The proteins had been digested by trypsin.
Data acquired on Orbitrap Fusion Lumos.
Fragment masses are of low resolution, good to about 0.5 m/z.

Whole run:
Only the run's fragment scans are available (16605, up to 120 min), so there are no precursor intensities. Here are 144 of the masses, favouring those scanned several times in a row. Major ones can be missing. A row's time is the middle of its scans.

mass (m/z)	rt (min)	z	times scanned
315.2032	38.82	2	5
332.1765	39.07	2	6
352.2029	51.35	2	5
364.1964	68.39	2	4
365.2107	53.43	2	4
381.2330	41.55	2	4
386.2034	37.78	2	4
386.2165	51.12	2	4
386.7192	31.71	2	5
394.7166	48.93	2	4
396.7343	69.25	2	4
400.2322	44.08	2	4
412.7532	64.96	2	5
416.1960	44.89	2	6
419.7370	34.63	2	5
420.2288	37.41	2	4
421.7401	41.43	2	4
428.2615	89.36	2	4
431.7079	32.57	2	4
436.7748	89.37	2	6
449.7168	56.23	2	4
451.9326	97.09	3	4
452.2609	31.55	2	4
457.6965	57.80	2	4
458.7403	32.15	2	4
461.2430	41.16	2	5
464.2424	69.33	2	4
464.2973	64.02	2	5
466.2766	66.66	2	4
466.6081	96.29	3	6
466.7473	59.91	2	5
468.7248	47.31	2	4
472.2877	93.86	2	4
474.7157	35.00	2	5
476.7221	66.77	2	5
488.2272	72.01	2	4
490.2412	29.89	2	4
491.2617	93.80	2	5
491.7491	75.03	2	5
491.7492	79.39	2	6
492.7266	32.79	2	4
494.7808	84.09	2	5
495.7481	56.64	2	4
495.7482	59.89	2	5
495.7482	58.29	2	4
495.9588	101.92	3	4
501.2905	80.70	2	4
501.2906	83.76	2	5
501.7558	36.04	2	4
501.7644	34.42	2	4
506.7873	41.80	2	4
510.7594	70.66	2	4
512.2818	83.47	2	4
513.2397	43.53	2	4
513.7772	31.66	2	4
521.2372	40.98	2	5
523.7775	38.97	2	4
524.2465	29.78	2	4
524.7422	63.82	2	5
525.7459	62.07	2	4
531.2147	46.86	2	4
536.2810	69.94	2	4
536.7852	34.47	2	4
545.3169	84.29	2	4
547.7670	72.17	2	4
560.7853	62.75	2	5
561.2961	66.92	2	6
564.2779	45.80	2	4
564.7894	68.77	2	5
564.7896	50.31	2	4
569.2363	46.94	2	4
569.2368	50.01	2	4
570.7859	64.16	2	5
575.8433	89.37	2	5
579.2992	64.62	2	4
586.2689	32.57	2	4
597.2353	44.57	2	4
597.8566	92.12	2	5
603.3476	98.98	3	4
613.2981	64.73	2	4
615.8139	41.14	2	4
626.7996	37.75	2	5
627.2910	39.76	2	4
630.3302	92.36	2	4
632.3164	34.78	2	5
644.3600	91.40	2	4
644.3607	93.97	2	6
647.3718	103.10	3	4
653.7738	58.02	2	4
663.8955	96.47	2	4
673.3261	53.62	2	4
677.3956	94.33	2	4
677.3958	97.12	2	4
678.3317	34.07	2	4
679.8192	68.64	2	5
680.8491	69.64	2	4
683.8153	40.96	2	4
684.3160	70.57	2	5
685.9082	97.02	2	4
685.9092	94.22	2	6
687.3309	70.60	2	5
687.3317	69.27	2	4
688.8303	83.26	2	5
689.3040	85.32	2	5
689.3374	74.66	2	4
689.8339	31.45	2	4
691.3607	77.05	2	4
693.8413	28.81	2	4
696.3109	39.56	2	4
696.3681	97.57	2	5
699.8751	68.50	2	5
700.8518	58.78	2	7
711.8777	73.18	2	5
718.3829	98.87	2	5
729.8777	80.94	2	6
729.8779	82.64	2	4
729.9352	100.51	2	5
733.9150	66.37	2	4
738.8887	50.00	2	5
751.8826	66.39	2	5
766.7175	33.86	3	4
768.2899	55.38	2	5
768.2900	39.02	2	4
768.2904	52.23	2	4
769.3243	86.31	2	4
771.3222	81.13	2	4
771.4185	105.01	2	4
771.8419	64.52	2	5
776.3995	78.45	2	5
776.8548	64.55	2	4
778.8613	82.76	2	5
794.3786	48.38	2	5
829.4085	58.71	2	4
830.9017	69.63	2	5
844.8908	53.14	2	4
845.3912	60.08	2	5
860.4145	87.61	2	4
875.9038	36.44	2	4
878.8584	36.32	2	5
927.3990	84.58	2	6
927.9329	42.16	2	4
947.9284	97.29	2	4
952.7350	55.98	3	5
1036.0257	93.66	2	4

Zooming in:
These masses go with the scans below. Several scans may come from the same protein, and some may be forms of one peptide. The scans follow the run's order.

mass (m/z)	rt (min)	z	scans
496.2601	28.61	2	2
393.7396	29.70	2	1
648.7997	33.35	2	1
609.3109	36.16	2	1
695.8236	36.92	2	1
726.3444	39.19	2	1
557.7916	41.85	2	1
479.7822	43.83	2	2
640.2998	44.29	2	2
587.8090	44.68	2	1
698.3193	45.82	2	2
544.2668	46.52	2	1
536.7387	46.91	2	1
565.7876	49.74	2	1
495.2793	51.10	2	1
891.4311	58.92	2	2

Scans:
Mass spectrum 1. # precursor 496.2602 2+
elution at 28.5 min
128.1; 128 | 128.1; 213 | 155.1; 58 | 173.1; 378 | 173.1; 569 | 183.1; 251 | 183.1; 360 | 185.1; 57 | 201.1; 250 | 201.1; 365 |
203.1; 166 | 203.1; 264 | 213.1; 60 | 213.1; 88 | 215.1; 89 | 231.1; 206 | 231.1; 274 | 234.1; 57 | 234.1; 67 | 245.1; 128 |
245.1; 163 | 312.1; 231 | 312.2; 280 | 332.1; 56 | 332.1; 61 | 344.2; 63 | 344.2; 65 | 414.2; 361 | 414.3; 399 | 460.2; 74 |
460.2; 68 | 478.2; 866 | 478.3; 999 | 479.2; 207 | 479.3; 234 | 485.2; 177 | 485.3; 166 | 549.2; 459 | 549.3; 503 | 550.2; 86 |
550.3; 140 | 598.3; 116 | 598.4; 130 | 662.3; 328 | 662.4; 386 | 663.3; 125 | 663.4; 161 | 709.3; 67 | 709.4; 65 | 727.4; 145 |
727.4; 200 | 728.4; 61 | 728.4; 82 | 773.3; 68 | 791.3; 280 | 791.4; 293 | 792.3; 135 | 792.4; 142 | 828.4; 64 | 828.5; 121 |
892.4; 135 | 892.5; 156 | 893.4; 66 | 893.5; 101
Assignment: VTEIAPM(ox)SK - 99%
Identified fragments: 234.1 is y2+ | 478.3 is y4+ | 549.3 is y5+ | 662.4 is y6+ | 791.4 is y7+ | 892.5 is y8+ | 201.1 is b2+ | 460.2 is y4-H2O+ | 773.3 is y7-H2O+ | 183.1 is b2-H2O+ | 312.2 is b3-H2O+ | 828.4 is b8-NH3+ | 173.1 is a2+ | 479.2 is y4+ 13C | 550.2 is y5+ 13C | 663.3 is y6+ 13C | 792.3 is y7+ 13C | 893.4 is y8+ 13C

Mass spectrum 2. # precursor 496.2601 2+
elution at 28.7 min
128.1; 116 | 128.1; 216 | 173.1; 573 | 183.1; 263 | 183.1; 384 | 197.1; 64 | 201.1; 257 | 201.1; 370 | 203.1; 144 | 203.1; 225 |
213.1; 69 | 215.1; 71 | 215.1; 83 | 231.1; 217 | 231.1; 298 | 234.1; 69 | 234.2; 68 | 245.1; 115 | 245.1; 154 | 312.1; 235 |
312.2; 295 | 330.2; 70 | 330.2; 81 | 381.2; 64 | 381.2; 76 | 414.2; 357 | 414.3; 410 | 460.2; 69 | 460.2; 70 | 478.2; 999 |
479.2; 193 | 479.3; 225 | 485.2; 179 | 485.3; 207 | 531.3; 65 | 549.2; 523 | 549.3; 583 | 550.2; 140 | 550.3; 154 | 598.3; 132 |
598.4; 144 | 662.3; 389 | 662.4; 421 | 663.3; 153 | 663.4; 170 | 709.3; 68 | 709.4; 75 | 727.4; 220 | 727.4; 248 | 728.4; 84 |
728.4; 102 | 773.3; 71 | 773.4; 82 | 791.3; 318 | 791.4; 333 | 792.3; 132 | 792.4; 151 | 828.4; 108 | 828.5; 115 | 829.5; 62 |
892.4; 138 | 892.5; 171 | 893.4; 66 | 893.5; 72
Same precursor as scan 1 and at about the same time. Recurring here: scan 1's b2+, y2+, y4+, y5+, y6+, y7+ and y8+.
Assignment: VTEIAPM(ox)SK - 99%
Identified fragments: 234.1 is y2+ | 381.2 is y3+ | 478.2 is y4+ | 549.3 is y5+ | 662.4 is y6+ | 791.4 is y7+ | 892.5 is y8+ | 201.1 is b2+ | 330.2 is b3+ | 460.2 is y4-H2O+ | 531.3 is y5-H2O+ | 773.4 is y7-H2O+ | 183.1 is b2-H2O+ | 312.2 is b3-H2O+ | 173.1 is a2+ | 479.2 is y4+ 13C | 550.2 is y5+ 13C | 663.3 is y6+ 13C | 792.3 is y7+ 13C | 893.4 is y8+ 13C

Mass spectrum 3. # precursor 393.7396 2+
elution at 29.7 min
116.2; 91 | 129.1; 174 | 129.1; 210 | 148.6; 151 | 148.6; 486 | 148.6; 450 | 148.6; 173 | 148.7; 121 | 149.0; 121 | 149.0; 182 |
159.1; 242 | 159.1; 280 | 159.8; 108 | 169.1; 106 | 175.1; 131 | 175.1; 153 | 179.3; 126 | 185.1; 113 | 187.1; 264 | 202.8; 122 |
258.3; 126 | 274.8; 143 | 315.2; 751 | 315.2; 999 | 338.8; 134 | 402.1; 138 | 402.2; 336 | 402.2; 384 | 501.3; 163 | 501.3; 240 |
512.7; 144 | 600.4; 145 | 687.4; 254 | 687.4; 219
Assignment: VSVVSPAK - 99%
Identified fragments: 315.2 is y3+ | 402.2 is y4+ | 501.3 is y5+ | 600.4 is y6+ | 687.4 is y7+ | 187.1 is b2+ | 129.1 is y1-H2O+ | 169.1 is b2-H2O+ | 159.1 is a2+

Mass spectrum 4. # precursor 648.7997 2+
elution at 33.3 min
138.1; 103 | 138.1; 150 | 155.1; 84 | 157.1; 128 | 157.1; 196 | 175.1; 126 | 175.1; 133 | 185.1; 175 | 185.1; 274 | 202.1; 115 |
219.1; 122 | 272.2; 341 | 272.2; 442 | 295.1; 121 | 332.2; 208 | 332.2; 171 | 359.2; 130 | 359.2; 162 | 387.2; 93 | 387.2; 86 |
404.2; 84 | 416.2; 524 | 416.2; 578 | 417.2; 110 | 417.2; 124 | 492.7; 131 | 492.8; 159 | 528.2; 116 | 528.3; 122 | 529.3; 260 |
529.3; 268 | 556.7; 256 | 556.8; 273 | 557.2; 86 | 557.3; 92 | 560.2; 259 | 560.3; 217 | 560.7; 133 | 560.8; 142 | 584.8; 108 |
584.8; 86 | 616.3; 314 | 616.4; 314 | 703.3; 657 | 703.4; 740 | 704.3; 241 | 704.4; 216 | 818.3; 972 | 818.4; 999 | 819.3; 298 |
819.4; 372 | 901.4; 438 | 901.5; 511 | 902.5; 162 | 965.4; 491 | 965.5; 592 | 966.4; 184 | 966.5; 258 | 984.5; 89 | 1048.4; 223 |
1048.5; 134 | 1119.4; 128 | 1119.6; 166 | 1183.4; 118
Assignment: IAM(ox)M(ox)DSSLGSPR - 99%
Identified fragments: 175.1 is y1+ | 272.2 is y2+ | 359.2 is y3+ | 416.2 is y4+ | 529.3 is y5+ | 616.4 is y6+ | 703.4 is y7+ | 818.4 is y8+ | 965.5 is y9+ | 556.8 is y10++ | 1183.4 is y11+ | 185.1 is b2+ | 332.2 is b3+ | 157.1 is a2+ or y1-H2O+ | 417.2 is y4+ 13C | 704.3 is y7+ 13C | 819.3 is y8+ 13C | 966.4 is y9+ 13C

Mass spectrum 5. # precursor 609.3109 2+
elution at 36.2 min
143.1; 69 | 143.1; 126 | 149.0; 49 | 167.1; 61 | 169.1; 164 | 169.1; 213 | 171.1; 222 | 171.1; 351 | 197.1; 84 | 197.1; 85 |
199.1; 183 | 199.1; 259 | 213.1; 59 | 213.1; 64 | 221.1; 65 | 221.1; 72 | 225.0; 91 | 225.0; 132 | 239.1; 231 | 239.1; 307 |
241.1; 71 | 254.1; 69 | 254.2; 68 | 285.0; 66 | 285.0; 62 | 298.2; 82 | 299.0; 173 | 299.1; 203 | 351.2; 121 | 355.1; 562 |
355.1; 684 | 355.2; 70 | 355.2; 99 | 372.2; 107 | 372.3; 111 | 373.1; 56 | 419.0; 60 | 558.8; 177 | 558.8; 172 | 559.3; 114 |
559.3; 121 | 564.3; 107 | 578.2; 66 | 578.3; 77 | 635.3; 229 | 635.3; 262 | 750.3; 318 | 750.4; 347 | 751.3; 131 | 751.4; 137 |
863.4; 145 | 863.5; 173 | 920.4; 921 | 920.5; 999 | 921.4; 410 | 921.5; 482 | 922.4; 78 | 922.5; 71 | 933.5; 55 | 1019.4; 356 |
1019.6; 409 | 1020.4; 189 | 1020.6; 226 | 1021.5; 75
Assignment: TPVGLDANTSSR - 99%
Identified fragments: 564.3 is y5+ | 635.3 is y6+ | 750.4 is y7+ | 863.5 is y8+ | 920.5 is y9+ | 1019.6 is y10+ | 558.8 is y11++ | 199.1 is b2+ | 298.2 is b3+ | 355.1 is b4+ | 171.1 is a2+ | 751.3 is y7+ 13C | 921.4 is y9+ 13C | 1020.4 is y10+ 13C

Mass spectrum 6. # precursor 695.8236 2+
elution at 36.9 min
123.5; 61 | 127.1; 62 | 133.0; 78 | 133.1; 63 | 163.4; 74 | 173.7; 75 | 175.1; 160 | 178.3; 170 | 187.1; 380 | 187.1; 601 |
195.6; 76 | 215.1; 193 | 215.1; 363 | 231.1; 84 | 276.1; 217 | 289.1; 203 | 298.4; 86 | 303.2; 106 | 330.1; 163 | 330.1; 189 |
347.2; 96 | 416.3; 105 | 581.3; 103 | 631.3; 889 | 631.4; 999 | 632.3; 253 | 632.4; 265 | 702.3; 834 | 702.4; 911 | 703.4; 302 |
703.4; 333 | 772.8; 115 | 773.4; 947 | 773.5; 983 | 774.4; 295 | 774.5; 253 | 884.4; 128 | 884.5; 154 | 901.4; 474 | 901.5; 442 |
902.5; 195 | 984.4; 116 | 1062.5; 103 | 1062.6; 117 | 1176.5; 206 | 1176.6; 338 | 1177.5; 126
Assignment: DVDC(cam)QAAGGTLQR - 99%
Identified fragments: 175.1 is y1+ | 303.2 is y2+ | 416.3 is y3+ | 631.4 is y6+ | 702.4 is y7+ | 773.5 is y8+ | 901.4 is y9+ | 1176.6 is y11+ | 215.1 is b2+ | 330.1 is b3+ | 884.5 is y9-NH3+ | 187.1 is a2+ | 632.3 is y6+ 13C | 703.4 is y7+ 13C | 774.4 is y8+ 13C | 1177.5 is y11+ 13C

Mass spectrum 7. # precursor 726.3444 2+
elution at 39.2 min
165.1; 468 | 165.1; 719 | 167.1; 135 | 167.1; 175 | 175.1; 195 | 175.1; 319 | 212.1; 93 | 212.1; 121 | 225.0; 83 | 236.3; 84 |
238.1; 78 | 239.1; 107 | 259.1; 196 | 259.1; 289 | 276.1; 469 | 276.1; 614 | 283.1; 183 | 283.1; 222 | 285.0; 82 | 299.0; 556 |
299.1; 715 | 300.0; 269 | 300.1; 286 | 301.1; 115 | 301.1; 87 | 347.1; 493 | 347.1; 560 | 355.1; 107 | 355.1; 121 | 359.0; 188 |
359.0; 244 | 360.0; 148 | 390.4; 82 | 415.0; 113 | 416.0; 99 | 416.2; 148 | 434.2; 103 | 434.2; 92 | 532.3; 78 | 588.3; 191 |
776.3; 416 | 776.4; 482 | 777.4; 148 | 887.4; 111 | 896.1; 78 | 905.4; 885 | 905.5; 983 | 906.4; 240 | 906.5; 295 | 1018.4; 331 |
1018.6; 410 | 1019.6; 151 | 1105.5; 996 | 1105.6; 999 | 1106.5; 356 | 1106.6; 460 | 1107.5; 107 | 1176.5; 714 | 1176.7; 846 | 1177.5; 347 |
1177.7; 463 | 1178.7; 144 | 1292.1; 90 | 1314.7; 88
Assignment: M(ox)QASIESTGNLER - 99%
Identified fragments: 175.1 is y1+ | 588.3 is y5+ | 776.4 is y7+ | 905.5 is y8+ | 1018.6 is y9+ | 1105.6 is y10+ | 1176.7 is y11+ | 276.1 is b2+ | 347.1 is b3+ | 434.2 is b4+ | 887.4 is y8-H2O+ | 259.1 is b2-NH3+ | 416.2 is b4-H2O+ | 777.4 is y7+ 13C | 906.4 is y8+ 13C | 1019.6 is y9+ 13C | 1106.5 is y10+ 13C | 1177.5 is y11+ 13C

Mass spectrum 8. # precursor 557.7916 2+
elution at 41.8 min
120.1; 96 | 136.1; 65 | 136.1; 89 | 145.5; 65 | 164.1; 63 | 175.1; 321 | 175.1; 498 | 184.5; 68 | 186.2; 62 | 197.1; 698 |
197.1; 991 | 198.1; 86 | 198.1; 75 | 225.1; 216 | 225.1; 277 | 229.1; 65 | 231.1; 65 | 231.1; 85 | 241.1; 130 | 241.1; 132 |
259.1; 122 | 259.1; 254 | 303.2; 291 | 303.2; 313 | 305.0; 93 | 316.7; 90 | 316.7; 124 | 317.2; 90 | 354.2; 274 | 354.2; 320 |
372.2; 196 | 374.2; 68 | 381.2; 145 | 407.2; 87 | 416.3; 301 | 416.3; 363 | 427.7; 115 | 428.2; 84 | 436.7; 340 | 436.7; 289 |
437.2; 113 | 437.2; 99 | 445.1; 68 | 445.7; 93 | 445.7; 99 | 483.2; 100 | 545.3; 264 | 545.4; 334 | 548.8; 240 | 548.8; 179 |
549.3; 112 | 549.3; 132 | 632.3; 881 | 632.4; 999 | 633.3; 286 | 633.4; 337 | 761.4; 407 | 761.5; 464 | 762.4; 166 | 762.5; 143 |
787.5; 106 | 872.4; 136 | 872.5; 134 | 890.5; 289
Assignment: (pyro)-QIEESEIKR - 99%
Identified fragments: 175.1 is y1+ | 303.2 is y2+ | 416.3 is y3+ | 545.4 is y4+ | 632.4 is y5+ | 316.7 is y5++ | 761.5 is y6+ | 381.2 is y6++ | 890.5 is y7+ | 445.7 is y7++ | 225.1 is b2+ | 354.2 is b3+ | 483.2 is b4+ | 872.5 is y7-H2O+ | 197.1 is a2+ | 548.8 is precursor-H2O++ | 633.3 is y5+ 13C | 762.4 is y6+ 13C

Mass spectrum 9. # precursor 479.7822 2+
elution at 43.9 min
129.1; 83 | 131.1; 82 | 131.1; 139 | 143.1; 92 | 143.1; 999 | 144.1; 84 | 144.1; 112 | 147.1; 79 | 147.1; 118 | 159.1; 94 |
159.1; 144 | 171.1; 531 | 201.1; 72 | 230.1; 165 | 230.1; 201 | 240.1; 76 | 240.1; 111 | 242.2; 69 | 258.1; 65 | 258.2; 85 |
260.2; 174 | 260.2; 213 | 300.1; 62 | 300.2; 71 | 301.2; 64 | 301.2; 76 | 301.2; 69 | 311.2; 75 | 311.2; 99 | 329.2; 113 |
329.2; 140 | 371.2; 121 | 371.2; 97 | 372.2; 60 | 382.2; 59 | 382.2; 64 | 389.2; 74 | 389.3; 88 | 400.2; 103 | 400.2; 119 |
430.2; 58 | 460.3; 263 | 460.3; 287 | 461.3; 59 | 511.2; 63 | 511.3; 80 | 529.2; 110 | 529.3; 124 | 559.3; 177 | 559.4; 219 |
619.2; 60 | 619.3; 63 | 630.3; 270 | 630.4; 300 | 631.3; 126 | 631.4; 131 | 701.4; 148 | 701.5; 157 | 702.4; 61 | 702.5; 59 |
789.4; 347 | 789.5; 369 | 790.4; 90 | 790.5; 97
Assignment: AVSAAVAELK - 99%
Identified fragments: 147.1 is y1+ | 260.2 is y2+ | 389.3 is y3+ | 460.3 is y4+ | 559.4 is y5+ | 630.4 is y6+ | 701.5 is y7+ | 171.1 is b2+ | 258.2 is b3+ | 329.2 is b4+ | 400.2 is b5+ | 129.1 is y1-H2O+ | 242.2 is y2-H2O+ | 371.2 is y3-H2O+ | 240.1 is b3-H2O+ | 311.2 is b4-H2O+ | 382.2 is b5-H2O+ | 143.1 is a2+ | 230.1 is a3+ | 301.2 is a4+ | 461.3 is y4+ 13C | 631.3 is y6+ 13C | 702.4 is y7+ 13C

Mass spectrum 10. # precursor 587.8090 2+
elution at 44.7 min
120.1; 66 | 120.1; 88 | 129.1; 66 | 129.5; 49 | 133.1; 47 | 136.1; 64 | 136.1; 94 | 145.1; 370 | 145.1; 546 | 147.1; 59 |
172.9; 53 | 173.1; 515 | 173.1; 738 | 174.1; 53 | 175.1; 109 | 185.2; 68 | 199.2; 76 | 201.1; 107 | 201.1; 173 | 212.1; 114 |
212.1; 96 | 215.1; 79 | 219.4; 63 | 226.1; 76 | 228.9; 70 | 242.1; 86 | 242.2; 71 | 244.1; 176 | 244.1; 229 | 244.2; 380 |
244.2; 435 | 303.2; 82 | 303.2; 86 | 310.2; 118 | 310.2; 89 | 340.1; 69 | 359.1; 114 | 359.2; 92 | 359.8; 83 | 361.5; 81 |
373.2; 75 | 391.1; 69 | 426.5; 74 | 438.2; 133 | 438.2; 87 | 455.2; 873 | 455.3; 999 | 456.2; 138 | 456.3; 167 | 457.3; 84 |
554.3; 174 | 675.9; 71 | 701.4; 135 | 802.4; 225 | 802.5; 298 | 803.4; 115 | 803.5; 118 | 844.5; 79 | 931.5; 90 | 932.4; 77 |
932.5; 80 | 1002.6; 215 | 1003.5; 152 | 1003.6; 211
Assignment: TAAETFVPNPK - 99%
Identified fragments: 147.1 is y1+ | 455.3 is y4+ | 554.3 is y5+ | 701.4 is y6+ | 802.5 is y7+ | 931.5 is y8+ | 1002.6 is y9+ | 173.1 is b2+ | 373.2 is b4+ | 129.1 is y1-H2O+ | 340.1 is y3-H2O+ | 438.2 is y4-NH3+ | 145.1 is a2+ | 244.1 is b3+ or y2+ | 120.1 is imm. F | 803.4 is y7+ 13C | 1003.5 is y9+ 13C

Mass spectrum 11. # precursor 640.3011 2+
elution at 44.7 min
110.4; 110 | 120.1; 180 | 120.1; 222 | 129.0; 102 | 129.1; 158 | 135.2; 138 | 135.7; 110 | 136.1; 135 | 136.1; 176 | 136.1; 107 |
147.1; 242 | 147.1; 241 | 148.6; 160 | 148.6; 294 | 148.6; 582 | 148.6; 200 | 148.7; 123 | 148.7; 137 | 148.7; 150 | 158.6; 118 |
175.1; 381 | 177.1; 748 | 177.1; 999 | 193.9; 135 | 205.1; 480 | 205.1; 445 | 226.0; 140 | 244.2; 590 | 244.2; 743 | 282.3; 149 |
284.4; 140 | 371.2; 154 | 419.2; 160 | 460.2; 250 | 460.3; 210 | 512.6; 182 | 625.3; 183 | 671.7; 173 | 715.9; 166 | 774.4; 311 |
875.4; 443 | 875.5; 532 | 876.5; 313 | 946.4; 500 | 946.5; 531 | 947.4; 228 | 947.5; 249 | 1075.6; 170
Assignment: GFEATDQAGLDR - 85%; alternatively other - 15%
Identified fragments: 175.1 is y1+ | 460.2 is y4+ | 774.4 is y7+ | 875.5 is y8+ | 946.5 is y9+ | 1075.6 is y10+ | 205.1 is b2+ | 177.1 is a2+ | 120.1 is imm. F | 876.5 is y8+ 13C | 947.4 is y9+ 13C

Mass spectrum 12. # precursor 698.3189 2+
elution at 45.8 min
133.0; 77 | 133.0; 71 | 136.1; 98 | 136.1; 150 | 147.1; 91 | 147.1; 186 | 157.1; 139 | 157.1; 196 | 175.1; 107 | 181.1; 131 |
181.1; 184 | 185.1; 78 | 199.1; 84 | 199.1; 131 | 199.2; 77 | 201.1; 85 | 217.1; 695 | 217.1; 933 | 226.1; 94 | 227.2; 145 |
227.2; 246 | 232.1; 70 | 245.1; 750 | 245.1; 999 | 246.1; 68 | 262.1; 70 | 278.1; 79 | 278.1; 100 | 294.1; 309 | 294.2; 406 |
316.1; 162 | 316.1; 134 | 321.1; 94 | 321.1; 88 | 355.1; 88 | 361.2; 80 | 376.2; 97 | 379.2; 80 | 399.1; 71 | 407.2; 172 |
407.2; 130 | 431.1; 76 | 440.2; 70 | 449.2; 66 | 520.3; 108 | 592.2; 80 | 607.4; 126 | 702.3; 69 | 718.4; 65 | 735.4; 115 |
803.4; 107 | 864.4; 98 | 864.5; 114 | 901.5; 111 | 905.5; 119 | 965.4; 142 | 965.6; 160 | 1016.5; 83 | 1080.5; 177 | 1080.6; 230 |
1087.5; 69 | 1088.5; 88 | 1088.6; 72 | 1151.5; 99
Assignment: DEADTEQSLIM(ox)K - 99%
Identified fragments: 147.1 is y1+ | 294.2 is y2+ | 407.2 is y3+ | 520.3 is y4+ | 607.4 is y5+ | 735.4 is y6+ | 864.5 is y7+ | 965.6 is y8+ | 1080.6 is y9+ | 1151.5 is y10+ | 245.1 is b2+ | 316.1 is b3+ | 431.1 is b4+ | 718.4 is y6-NH3+ | 227.2 is b2-H2O+ | 217.1 is a2+

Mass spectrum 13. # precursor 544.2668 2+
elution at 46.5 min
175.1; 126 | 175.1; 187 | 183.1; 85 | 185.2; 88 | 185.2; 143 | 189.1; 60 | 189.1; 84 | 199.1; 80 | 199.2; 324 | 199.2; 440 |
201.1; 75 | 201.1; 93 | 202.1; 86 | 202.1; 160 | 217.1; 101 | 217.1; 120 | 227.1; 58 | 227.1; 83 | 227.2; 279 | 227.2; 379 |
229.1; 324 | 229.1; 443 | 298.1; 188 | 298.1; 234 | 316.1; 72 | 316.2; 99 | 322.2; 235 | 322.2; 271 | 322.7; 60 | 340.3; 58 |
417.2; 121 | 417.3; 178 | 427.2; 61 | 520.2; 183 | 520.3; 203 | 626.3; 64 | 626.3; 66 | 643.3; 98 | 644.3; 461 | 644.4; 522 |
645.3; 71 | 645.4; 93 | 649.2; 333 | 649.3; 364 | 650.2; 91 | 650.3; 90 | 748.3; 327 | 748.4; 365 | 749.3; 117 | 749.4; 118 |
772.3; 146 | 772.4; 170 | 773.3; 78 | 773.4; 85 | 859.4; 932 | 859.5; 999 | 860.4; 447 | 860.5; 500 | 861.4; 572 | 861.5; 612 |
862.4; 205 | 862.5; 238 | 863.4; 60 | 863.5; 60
Assignment: DLSEPEIER - 99%
Identified fragments: 175.1 is y1+ | 417.3 is y3+ | 643.3 is y5+ | 322.2 is y5++ | 772.4 is y6+ | 859.5 is y7+ | 229.1 is b2+ | 316.2 is b3+ | 626.3 is y5-NH3+ | 298.1 is b3-H2O+ | 427.2 is b4-H2O+ | 201.1 is a2+ | 773.3 is y6+ 13C | 860.4 is y7+ 13C

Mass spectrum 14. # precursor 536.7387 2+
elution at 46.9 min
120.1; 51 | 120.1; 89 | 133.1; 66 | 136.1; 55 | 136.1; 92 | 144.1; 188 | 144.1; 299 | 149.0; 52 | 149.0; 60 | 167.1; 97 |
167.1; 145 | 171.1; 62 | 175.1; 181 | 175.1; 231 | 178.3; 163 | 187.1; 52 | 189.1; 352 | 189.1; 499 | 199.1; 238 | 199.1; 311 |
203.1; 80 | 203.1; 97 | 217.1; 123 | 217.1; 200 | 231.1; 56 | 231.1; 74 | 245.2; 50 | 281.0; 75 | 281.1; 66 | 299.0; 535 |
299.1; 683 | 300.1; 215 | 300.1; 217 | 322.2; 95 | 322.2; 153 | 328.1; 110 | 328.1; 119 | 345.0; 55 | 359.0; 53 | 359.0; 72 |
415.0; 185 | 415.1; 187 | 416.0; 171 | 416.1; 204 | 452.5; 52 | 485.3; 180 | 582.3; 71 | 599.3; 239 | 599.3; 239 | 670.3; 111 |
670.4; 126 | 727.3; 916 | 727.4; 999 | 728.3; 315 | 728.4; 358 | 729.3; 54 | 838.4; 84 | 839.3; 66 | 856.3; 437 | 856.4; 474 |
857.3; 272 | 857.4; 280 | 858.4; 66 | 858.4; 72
Assignment: DTEGANYFR - 99%
Identified fragments: 175.1 is y1+ | 322.2 is y2+ | 485.3 is y3+ | 599.3 is y4+ | 670.4 is y5+ | 727.4 is y6+ | 856.4 is y7+ | 217.1 is b2+ | 582.3 is y4-NH3+ | 838.4 is y7-H2O+ | 199.1 is b2-H2O+ | 328.1 is b3-H2O+ | 189.1 is a2+ | 120.1 is imm. F | 136.1 is imm. Y | 728.3 is y6+ 13C | 857.3 is y7+ 13C

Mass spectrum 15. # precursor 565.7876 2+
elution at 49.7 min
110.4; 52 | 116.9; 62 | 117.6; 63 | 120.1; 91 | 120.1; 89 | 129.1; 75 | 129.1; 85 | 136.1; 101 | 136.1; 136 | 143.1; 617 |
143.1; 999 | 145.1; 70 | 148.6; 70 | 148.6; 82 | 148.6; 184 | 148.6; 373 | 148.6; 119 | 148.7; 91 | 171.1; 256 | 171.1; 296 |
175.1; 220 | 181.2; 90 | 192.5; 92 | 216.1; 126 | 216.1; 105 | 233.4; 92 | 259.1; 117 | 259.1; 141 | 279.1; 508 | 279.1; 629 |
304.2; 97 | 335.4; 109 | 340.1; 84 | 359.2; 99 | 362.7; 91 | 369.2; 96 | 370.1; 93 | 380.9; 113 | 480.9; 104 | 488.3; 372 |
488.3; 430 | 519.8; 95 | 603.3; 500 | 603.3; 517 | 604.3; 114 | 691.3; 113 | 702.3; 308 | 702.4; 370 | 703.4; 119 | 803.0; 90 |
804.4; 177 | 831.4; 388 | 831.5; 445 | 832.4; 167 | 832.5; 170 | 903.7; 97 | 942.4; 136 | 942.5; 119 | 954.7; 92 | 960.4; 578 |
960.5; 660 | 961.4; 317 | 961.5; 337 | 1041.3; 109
Assignment: GIEEVDAIER - 99%
Identified fragments: 175.1 is y1+ | 304.2 is y2+ | 488.3 is y4+ | 603.3 is y5+ | 702.4 is y6+ | 831.5 is y7+ | 960.5 is y8+ | 480.9 is y8++ | 171.1 is b2+ | 942.5 is y8-H2O+ | 143.1 is a2+ | 604.3 is y5+ 13C | 703.4 is y6+ 13C | 832.4 is y7+ 13C | 961.4 is y8+ 13C

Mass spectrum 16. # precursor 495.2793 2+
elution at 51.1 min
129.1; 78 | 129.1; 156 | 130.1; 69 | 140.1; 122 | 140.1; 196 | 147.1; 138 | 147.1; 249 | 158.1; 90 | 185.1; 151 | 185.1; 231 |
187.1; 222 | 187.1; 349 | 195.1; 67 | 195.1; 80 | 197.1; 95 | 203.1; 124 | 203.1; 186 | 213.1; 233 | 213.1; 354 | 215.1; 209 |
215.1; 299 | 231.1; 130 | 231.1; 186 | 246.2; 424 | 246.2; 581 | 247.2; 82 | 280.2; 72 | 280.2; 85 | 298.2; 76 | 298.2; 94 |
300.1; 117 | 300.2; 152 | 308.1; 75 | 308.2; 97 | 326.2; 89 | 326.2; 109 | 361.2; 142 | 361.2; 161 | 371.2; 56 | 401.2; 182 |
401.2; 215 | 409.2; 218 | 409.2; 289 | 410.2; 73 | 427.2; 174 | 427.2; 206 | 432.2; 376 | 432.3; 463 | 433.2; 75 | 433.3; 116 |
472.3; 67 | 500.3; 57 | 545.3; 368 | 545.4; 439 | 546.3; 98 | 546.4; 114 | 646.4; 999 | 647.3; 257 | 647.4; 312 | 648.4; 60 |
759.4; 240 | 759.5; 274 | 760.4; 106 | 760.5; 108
Assignment: ETITLADVK - 99%
Identified fragments: 147.1 is y1+ | 246.2 is y2+ | 361.2 is y3+ | 432.3 is y4+ | 545.4 is y5+ | 646.4 is y6+ | 759.5 is y7+ | 231.1 is b2+ | 129.1 is y1-H2O+ | 371.2 is y7-H2O++ | 213.1 is b2-H2O+ | 326.2 is b3-H2O+ | 427.2 is b4-H2O+ | 203.1 is a2+ | 433.2 is y4+ 13C | 546.3 is y5+ 13C | 647.3 is y6+ 13C | 760.4 is y7+ 13C

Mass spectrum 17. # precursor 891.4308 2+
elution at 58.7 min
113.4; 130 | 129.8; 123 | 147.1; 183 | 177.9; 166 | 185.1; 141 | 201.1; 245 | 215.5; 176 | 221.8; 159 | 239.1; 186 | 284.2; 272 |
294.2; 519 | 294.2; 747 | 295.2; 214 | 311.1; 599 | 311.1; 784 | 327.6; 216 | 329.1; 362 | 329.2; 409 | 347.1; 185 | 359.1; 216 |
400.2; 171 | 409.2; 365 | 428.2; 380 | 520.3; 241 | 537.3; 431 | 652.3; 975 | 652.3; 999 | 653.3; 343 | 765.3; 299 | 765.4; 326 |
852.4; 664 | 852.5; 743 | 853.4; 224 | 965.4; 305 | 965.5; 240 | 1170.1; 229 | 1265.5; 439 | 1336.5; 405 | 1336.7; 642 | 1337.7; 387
Assignment: GSTTVAGQDISLN(deam)QDFK - 95%; alternatively GSTTVAGQDISLNQ(deam)DFK - 5%
Identified fragments under the best match: 147.1 is y1+ | 294.2 is y2+ | 409.2 is y3+ | 537.3 is y4+ | 652.3 is y5+ | 765.4 is y6+ | 852.5 is y7+ | 965.4 is y8+ | 1265.5 is y11+ | 1336.7 is y12+ | 347.1 is b4+ | 520.3 is y4-NH3+ | 329.2 is b4-H2O+ | 428.2 is b5-H2O+ | 653.3 is y5+ 13C | 853.4 is y7+ 13C | 1337.7 is y12+ 13C

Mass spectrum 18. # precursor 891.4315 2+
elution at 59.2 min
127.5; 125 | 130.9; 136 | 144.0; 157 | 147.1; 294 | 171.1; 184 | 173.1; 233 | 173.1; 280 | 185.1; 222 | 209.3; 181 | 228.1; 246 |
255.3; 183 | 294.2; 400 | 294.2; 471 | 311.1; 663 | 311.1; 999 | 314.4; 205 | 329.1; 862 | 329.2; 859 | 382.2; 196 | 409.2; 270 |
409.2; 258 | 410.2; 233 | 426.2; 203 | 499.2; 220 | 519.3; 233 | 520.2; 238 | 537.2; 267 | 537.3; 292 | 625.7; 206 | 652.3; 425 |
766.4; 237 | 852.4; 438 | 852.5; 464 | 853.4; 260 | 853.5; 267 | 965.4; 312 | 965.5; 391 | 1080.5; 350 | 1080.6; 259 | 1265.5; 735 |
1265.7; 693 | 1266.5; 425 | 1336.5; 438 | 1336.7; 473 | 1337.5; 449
Same precursor as scan 17. Shared peaks include that scan's y2+, y3+, y4+, y5+, y7+, y8+, y11+ and y12+.
Assignment: GSTTVAGQDISLN(deam)QDFK - 98%
Identified fragments: 147.1 is y1+ | 294.2 is y2+ | 409.2 is y3+ | 537.3 is y4+ | 652.3 is y5+ | 852.5 is y7+ | 965.5 is y8+ | 1080.5 is y9+ | 1265.5 is y11+ | 1336.7 is y12+ | 519.3 is y4-H2O+ | 520.2 is y4-NH3+ | 228.1 is b3-H2O+ | 329.1 is b4-H2O+ | 499.2 is b6-H2O+ | 853.4 is y7+ 13C | 1337.5 is y12+ 13C

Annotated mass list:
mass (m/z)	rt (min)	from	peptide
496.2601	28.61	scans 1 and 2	VTEIAPM(ox)SK
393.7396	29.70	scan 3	VSVVSPAK
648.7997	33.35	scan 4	IAM(ox)M(ox)DSSLGSPR
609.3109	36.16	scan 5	TPVGLDANTSSR
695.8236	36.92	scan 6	DVDC(cam)QAAGGTLQR
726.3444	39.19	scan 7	M(ox)QASIESTGNLER
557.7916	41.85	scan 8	(pyro)-QIEESEIKR
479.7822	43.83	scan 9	AVSAAVAELK
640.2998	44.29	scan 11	GFEATDQAGLDR
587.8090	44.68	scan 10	TAAETFVPNPK
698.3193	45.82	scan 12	DEADTEQSLIM(ox)K
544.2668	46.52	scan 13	DLSEPEIER
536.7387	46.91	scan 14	DTEGANYFR
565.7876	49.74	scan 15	GIEEVDAIER
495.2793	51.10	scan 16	ETITLADVK
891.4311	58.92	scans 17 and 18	GSTTVAGQDISLN(deam)QDFK